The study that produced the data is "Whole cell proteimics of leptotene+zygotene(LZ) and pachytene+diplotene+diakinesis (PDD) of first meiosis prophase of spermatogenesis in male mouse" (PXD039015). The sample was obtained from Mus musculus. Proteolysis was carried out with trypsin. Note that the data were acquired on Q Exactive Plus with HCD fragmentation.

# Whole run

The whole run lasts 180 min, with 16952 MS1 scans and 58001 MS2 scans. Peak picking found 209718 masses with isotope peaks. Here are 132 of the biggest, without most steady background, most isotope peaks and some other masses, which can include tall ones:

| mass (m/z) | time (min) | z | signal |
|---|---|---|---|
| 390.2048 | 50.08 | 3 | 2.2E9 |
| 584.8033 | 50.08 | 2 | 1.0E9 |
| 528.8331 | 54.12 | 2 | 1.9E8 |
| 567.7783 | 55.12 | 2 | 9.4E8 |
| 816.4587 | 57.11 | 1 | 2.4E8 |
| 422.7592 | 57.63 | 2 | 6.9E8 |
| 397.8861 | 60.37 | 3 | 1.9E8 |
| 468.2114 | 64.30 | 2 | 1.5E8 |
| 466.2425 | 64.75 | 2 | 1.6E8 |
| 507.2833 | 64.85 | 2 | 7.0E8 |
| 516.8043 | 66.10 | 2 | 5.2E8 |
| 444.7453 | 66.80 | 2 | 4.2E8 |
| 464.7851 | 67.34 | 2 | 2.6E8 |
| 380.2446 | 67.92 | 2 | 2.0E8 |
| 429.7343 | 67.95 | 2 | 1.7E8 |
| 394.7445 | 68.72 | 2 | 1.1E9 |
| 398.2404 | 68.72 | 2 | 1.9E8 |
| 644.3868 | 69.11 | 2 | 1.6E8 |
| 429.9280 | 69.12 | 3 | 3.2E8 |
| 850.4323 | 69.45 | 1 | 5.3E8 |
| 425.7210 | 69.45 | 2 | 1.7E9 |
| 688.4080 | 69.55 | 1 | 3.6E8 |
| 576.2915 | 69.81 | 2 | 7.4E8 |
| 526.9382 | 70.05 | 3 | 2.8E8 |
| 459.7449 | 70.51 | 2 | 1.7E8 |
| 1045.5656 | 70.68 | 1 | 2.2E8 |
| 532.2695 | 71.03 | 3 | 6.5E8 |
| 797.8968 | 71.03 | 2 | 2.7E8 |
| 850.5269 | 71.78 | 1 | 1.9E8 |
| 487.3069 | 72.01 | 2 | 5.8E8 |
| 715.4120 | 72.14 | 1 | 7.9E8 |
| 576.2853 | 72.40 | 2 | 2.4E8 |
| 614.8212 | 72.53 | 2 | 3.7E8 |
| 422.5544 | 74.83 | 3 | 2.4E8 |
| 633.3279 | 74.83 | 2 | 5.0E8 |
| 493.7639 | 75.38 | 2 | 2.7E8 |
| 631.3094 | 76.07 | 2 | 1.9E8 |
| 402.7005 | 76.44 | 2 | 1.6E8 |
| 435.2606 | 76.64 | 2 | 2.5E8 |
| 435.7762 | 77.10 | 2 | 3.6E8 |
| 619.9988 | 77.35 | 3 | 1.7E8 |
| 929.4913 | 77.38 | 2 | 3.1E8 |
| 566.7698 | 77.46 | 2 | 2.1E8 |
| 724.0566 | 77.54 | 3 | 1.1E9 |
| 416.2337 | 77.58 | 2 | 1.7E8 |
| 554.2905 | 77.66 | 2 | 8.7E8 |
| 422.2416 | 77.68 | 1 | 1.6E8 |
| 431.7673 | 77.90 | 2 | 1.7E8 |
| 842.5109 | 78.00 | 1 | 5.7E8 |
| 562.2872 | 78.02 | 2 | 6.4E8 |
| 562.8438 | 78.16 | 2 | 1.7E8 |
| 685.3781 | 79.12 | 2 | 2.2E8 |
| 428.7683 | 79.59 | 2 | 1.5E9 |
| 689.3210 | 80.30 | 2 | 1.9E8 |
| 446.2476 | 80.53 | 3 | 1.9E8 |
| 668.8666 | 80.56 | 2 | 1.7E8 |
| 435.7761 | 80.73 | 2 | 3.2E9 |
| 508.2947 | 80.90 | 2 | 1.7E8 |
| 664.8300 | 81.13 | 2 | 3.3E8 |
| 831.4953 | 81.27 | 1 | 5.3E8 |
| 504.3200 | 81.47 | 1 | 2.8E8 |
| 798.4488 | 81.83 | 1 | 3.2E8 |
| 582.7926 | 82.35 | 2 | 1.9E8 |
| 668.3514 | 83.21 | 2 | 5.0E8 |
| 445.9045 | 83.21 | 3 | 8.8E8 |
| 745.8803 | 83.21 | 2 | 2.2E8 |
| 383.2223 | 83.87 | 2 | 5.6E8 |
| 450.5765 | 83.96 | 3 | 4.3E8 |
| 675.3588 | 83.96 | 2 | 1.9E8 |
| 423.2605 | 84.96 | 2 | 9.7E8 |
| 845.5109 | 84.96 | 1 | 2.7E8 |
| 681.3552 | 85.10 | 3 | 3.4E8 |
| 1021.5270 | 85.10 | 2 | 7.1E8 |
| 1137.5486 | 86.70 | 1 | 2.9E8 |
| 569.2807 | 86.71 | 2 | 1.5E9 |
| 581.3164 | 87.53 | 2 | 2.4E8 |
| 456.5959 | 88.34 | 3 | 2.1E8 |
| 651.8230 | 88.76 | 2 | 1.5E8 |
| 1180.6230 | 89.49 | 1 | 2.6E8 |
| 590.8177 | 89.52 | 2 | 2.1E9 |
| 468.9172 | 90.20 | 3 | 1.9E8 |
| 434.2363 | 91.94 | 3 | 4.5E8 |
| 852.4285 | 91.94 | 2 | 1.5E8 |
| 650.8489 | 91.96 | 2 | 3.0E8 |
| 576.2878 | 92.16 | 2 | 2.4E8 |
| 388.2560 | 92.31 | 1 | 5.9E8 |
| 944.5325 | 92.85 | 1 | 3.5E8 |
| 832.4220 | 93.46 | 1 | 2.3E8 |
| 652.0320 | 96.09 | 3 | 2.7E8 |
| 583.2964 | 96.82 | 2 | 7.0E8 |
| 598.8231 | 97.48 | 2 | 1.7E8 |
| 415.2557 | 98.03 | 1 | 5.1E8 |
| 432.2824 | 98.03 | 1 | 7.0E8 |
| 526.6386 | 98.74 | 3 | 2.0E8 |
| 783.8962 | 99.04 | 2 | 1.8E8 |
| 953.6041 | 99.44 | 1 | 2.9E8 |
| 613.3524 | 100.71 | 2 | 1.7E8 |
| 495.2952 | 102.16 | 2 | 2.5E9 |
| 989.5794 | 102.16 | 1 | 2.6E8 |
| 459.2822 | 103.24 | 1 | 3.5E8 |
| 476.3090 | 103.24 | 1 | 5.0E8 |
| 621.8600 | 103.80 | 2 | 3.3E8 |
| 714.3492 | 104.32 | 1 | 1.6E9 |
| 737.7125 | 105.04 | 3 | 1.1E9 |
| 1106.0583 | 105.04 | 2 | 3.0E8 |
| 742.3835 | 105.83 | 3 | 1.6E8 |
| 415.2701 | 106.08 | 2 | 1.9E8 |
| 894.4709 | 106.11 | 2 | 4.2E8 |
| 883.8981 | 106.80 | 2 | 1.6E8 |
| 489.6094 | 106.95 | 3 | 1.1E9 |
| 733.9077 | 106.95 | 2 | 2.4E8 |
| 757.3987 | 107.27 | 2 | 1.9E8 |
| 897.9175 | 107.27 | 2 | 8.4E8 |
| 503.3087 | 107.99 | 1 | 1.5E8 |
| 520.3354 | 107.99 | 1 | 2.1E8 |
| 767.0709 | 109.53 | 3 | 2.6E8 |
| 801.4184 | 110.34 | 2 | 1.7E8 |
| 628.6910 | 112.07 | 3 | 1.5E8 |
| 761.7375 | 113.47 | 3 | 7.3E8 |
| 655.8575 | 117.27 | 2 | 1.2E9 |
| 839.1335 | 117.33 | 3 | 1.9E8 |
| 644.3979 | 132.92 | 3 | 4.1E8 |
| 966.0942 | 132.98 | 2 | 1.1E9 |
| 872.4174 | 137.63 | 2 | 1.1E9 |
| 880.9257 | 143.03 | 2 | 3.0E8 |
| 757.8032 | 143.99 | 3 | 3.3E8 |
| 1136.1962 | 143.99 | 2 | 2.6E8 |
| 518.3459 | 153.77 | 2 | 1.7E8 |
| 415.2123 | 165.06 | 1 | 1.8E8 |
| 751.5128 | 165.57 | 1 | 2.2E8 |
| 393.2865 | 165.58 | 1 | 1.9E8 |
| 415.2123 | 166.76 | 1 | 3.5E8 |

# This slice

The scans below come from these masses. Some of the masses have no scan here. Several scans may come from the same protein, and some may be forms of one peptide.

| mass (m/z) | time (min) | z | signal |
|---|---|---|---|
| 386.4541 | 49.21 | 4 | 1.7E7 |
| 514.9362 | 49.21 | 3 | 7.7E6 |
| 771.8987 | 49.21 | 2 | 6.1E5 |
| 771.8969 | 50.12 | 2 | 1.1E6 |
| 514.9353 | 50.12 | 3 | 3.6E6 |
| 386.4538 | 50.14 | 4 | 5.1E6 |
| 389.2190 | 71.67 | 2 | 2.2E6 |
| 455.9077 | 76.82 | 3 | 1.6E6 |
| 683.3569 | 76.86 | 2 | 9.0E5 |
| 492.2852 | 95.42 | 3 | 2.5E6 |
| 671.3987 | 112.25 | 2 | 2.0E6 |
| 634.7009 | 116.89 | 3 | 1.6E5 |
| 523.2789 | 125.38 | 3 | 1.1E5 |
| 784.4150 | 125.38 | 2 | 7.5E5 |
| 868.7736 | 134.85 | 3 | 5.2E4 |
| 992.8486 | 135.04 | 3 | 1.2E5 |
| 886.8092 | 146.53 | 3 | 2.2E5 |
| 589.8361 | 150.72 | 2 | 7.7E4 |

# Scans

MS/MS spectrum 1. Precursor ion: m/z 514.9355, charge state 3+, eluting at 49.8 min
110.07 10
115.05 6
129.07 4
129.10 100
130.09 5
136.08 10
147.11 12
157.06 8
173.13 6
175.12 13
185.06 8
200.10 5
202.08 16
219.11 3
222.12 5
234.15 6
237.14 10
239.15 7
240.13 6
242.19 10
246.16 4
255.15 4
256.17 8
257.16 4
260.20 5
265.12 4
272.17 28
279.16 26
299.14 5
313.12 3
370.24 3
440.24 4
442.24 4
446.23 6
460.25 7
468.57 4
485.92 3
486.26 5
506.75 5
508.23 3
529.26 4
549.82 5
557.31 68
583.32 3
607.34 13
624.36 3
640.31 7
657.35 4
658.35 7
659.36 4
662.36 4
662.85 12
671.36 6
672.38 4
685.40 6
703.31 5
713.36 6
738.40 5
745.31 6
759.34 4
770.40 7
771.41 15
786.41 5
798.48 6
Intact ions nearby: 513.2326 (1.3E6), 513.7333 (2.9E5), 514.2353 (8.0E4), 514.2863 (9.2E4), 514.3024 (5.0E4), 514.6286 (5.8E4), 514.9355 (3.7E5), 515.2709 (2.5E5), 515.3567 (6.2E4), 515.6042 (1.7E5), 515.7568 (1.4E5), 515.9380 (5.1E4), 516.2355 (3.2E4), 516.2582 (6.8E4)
Ion assignments: 175.12 (y1), 185.06 (b2-NH3), 202.08 (b2), 255.15 (y2-NH3), 272.17 (y2), 279.16 (y5^2), 313.12 (b3-NH3), 442.24 (y4-H2O), 460.25 (y4), 485.92 (y13^3), 486.26 (y13^3 isotope), 549.82 (y10^2), 557.31 (y5), 607.34 (y11^2), 662.36 (y12-H2O^2), 662.85 (y12-NH3^2), 671.36 (y12^2), 685.40 (y6), 745.31 (b7), 798.48 (y7)
ID: SNQN[Deamidated]GKDLKPSTPR (prob. 0.98)

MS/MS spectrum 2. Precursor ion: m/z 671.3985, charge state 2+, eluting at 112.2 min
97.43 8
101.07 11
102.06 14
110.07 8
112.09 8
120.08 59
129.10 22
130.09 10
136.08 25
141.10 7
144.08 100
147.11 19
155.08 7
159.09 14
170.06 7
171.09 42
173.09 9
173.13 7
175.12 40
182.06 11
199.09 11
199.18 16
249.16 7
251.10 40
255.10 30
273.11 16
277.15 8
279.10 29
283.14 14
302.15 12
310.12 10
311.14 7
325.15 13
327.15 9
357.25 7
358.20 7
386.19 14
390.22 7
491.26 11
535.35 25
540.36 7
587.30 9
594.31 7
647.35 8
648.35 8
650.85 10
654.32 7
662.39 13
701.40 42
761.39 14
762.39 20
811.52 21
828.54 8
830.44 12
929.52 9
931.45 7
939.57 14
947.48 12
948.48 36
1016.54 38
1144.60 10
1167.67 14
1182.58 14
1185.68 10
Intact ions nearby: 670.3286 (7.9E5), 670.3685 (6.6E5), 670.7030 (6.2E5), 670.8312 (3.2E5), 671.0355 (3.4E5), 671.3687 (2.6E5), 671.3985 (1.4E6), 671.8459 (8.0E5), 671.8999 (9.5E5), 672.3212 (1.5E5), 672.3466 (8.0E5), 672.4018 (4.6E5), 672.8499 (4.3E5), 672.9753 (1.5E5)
Ion assignments: 101.07 (Q immonium), 102.06 (E immonium), 112.09 (R-NH3 immonium), 175.12 (y1), 255.10 (b2-H2O), 273.11 (b2), 358.20 (a3), 386.19 (b3), 535.35 (y9^2), 540.36 (y4-NH3), 654.32 (b6-H2O), 662.39 (precursor-H2O^2), 811.52 (y7-NH3), 828.54 (y7), 939.57 (y8-NH3), 1167.67 (b10)
ID: [Acetyl]-TELQSALLLRR (prob. 0.90)

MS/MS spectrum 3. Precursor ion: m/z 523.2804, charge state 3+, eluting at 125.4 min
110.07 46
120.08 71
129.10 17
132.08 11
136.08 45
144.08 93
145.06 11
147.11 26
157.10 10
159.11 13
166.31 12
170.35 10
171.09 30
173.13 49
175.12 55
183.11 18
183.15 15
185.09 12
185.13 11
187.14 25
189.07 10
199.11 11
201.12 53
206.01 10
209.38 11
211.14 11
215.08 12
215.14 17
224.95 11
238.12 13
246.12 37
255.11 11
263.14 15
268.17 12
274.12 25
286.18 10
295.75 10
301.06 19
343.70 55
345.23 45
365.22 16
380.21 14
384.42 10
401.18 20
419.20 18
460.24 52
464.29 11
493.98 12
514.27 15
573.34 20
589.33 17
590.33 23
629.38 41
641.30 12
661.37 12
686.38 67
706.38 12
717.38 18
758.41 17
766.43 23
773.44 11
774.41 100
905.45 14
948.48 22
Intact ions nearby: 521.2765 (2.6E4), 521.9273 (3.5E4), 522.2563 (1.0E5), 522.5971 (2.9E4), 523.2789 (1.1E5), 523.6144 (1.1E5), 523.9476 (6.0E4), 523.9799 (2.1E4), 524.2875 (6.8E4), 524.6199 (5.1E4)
Ion assignments: 136.08 (Y immonium), 173.13 (a2), 175.12 (y1), 183.11 (b2-H2O), 201.12 (b2), 345.23 (y3), 573.34 (y5), 717.38 (y7), 774.41 (y8), 905.45 (y9)
ID: ISVYSIMGGSIDGLR (prob. 0.99)

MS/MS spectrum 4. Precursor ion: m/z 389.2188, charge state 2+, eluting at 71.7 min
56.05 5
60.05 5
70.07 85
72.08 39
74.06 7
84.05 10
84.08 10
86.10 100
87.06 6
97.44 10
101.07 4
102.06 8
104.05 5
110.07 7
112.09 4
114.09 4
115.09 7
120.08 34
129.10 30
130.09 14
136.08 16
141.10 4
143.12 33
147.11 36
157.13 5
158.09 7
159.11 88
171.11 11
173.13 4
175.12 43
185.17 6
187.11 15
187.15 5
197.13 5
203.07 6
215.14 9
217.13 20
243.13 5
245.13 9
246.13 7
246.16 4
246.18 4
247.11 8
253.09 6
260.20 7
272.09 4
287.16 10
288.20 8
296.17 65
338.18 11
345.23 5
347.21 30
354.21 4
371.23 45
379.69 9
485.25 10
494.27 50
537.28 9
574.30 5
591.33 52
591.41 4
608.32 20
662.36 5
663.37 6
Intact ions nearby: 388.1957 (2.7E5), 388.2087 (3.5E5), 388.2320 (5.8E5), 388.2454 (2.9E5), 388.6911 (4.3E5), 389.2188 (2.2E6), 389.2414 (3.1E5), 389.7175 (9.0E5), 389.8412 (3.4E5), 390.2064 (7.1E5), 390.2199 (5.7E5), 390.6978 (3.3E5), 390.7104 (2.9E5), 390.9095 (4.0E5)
Ion assignments: 60.05 (a1), 70.07 (P immonium), 72.08 (V immonium), 74.06 (T immonium), 112.09 (R-NH3 immonium), 120.08 (F immonium), 158.09 (y1-NH3), 159.11 (a2), 175.12 (y1), 187.11 (b2), 197.13 (int VP), 217.13 (int PF-CO), 245.13 (int PF), 246.16 (y2), 287.16 (y5-H2O^2), 296.17 (y5^2), 347.21 (y3), 494.27 (y4), 574.30 (y5-NH3), 591.33 (y5)
ID: SVPFTAR (prob. 0.98)

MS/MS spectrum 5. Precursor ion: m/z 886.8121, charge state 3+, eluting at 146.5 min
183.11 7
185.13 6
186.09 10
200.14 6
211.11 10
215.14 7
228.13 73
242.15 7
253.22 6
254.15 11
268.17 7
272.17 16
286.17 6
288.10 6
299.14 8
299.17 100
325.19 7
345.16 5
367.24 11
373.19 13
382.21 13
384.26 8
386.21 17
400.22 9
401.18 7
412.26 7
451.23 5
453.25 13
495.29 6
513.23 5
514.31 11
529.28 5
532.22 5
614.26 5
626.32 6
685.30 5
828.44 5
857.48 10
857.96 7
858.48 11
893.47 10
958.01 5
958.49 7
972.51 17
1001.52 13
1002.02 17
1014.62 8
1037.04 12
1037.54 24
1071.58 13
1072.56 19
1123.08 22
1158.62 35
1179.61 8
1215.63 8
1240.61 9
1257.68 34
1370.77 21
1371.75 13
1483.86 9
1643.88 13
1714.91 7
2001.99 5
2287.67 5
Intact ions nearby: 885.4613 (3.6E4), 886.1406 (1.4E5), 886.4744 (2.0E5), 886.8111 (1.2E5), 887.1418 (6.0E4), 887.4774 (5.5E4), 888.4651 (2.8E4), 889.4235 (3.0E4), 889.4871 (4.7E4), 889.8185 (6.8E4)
Ion assignments: -
ID: no peptide assigned

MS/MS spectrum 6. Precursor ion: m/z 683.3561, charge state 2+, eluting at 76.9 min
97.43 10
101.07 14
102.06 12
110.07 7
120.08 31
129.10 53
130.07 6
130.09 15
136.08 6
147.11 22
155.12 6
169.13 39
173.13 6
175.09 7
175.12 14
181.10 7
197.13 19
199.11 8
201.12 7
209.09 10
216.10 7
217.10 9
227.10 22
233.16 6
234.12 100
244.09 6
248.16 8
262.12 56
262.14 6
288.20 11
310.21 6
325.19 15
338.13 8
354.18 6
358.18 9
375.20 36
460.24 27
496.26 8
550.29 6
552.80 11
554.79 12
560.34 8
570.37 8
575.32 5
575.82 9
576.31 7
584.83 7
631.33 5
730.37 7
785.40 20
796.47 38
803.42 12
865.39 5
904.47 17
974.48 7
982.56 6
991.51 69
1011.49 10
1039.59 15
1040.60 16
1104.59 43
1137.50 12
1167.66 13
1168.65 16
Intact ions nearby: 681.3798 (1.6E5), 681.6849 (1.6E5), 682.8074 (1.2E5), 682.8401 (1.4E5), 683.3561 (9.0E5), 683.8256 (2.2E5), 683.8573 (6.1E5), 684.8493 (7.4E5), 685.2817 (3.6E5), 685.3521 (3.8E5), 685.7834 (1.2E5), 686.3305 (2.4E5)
Ion assignments: 102.06 (E immonium), 120.08 (F immonium), 129.10 (y1-H2O), 130.09 (y1-NH3), 147.11 (y1), 173.13 (int LS-CO), 201.12 (int LS), 216.10 (int TN), 234.12 (a2), 244.09 (int NE), 262.12 (b2), 262.14 (y2), 358.18 (b3-NH3), 375.20 (b3), 496.26 (y9^2), 560.34 (y5), 803.42 (y7), 904.47 (y8), 974.48 (y9-NH3), 991.51 (y9), 1104.59 (y10)
ID: NFLSTNEGKLDK (prob. 0.99)

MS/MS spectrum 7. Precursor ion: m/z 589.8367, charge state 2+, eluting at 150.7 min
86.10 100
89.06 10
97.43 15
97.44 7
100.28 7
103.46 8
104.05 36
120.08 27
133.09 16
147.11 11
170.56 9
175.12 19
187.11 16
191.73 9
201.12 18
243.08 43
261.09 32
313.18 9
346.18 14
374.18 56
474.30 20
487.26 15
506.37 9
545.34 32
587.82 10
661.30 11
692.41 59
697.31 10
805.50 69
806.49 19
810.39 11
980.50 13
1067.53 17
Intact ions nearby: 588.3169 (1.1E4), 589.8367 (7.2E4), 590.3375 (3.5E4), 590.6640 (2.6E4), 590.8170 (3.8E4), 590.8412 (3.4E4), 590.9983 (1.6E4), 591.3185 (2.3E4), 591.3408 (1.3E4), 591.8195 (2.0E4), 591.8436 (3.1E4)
Ion assignments: 86.10 (L/I immonium), 104.05 (M immonium), 120.08 (F immonium), 175.12 (y1), 201.12 (int SI), 243.08 (b2-H2O), 261.09 (b2), 346.18 (a3), 374.18 (b3), 474.30 (y4), 487.26 (b4), 545.34 (y5), 692.41 (y6), 805.50 (y7)
ID: [Acetyl]-SMILFASIVR (prob. 0.99)

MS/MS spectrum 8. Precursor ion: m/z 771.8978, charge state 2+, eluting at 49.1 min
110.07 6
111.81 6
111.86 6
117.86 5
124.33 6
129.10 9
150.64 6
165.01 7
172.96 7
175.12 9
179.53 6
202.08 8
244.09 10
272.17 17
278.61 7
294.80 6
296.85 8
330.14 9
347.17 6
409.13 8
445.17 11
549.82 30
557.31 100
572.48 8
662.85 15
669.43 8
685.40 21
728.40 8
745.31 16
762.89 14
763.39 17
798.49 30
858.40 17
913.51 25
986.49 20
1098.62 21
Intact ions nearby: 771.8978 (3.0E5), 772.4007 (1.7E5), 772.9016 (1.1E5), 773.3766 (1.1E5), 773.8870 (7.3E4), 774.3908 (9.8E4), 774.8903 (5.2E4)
The same neutral mass as scan 1, in a different charge state. Shared peaks include that scan's b2, b7, y1, y2, y5, y6, y7 and y10^2.
Ion assignments: 175.12 (y1), 202.08 (b2), 244.09 (int QN[Deamidated]), 272.17 (y2), 330.14 (b3), 445.17 (b4), 549.82 (y10^2), 557.31 (y5), 662.85 (y12-NH3^2), 685.40 (y6), 745.31 (b7), 762.89 (precursor-H2O^2), 763.39 (precursor-NH3^2), 798.49 (y7), 858.40 (b8), 913.51 (y8), 986.49 (b9), 1098.62 (y10)
ID: SNQN[Deamidated]GKDLKPSTPR (prob. 0.99)

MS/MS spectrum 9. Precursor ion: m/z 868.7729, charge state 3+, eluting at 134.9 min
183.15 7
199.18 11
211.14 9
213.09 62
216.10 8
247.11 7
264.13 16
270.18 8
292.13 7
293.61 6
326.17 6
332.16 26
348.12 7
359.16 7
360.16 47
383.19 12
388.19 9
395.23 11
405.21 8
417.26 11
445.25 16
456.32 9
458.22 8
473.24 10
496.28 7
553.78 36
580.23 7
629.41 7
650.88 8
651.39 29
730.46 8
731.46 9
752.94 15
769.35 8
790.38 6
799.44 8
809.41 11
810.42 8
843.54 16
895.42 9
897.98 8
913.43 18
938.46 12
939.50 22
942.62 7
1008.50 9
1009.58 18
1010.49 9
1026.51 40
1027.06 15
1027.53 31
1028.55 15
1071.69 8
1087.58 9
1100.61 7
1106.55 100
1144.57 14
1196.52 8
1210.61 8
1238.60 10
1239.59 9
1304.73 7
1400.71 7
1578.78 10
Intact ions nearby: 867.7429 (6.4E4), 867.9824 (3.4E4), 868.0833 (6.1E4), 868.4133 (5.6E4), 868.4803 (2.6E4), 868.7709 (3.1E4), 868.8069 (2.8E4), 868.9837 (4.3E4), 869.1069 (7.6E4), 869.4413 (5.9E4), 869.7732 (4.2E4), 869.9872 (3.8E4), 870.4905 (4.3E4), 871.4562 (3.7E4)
Ion assignments: 326.17 (int LPD), 360.16 (int PDF), 405.21 (y8^2), 473.24 (int LPDF), 553.78 (y11^2), 809.41 (y8), 895.42 (b10-H2O), 913.43 (b10), 938.46 (y9), 1008.50 (b11-H2O), 1026.51 (b11), 1106.55 (y11), 1210.61 (y24^2), 1238.60 (b13), 1578.78 (y15)
ID: SPASESGSPLLPDFLPAENGGFLSSK (prob. 0.90)

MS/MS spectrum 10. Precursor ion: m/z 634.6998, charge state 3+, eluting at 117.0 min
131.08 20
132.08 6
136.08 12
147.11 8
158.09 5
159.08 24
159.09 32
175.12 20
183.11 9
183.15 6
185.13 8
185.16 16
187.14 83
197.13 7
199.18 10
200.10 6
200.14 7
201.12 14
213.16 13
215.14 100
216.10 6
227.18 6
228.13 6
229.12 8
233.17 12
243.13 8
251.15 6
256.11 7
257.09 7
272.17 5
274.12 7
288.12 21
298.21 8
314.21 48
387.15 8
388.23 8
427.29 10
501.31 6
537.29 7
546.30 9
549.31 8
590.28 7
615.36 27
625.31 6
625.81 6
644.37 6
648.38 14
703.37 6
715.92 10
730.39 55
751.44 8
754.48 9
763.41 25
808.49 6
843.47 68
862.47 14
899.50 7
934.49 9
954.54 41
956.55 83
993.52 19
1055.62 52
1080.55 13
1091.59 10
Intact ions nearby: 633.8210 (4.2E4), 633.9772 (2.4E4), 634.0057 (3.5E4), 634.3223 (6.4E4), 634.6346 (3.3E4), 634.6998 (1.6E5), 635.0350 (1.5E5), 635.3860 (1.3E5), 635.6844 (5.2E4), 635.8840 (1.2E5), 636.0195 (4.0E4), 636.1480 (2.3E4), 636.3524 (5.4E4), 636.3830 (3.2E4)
Ion assignments: 131.08 (a2), 158.09 (y1-NH3), 159.08 (b2), 175.12 (y1), 288.12 (b3), 537.29 (y10-H2O^2), 546.30 (y10^2), 644.37 (y6), 715.92 (y13^2), 751.44 (y14^2), 954.54 (y9), 1091.59 (y10)
ID: SAELALLLHPVNPTSALR (prob. 0.90)

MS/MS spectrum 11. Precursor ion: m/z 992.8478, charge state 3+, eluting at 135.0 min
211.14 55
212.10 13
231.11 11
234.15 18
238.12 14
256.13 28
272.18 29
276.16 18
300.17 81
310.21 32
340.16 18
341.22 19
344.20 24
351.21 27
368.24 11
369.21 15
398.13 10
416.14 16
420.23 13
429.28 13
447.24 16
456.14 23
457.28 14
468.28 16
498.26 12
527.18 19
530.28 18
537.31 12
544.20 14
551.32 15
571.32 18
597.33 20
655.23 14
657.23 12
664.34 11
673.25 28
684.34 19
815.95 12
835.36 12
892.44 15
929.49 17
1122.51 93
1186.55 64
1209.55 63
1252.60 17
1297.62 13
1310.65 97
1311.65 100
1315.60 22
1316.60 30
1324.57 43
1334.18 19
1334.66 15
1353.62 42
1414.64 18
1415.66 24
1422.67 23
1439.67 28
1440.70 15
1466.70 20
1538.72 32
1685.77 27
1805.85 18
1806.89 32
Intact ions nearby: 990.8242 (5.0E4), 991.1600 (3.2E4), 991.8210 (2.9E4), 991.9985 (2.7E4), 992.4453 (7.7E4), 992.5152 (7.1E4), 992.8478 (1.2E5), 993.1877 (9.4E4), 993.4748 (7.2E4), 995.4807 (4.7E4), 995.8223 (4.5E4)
Ion assignments: 211.14 (b2), 276.16 (y2), 310.21 (b3), 429.28 (a4), 457.28 (b4), 571.32 (b5), 835.36 (y7), 929.49 (b8), 1353.62 (y12), 1466.70 (y13), 1805.85 (y16)
ID: LPVFNWTALKPNQINGTVFSELDDEK via the M+1 peak (prob. 0.90)

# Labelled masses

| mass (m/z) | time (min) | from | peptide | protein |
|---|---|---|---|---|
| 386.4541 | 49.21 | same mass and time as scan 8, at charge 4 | SNQN[Deamidated]GKDLKPSTPR | Npm1 |
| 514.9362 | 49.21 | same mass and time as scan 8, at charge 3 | SNQN[Deamidated]GKDLKPSTPR | Npm1 |
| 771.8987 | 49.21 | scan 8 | SNQN[Deamidated]GKDLKPSTPR | Npm1 |
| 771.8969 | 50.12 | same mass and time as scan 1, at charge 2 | SNQN[Deamidated]GKDLKPSTPR | Npm1 |
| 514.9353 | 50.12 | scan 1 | SNQN[Deamidated]GKDLKPSTPR | Npm1 |
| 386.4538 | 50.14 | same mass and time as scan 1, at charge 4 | SNQN[Deamidated]GKDLKPSTPR | Npm1 |
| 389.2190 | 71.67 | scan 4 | SVPFTAR | Fmnl3 |
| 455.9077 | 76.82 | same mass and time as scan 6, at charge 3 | NFLSTNEGKLDK | Fmnl3 |
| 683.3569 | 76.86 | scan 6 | NFLSTNEGKLDK | Fmnl3 |
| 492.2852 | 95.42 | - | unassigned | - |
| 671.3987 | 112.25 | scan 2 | [Acetyl]-TELQSALLLRR | Ube2g1 |
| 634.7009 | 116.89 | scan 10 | SAELALLLHPVNPTSALR | Bltp3b |
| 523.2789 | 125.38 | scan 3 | ISVYSIMGGSIDGLR | Sec31a |
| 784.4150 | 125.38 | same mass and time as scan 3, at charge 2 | ISVYSIMGGSIDGLR | Sec31a |
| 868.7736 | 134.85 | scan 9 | SPASESGSPLLPDFLPAENGGFLSSK | Bltp3b |
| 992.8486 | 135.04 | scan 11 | LPVFNWTALKPNQINGTVFSELDDEK via the M+1 peak | Fmnl3 |
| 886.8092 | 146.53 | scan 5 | unassigned | - |
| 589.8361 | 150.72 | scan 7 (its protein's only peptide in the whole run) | [Acetyl]-SMILFASIVR | Sec22c (rests on one peptide) |

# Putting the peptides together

- Scans 4, 6 and 11: 3 peptides of Formin-like protein 3 (Fmnl3, Q6ZPF4). These scans cover residues 571-596, 872-883 and 1002-1008 of its 1028 residues.
- Scans 9 and 10: 2 peptides of Bridge-like lipid transfer protein family member 3B (Bltp3b, A2RSJ4). These scans cover residues 865-908 of its 1457 residues.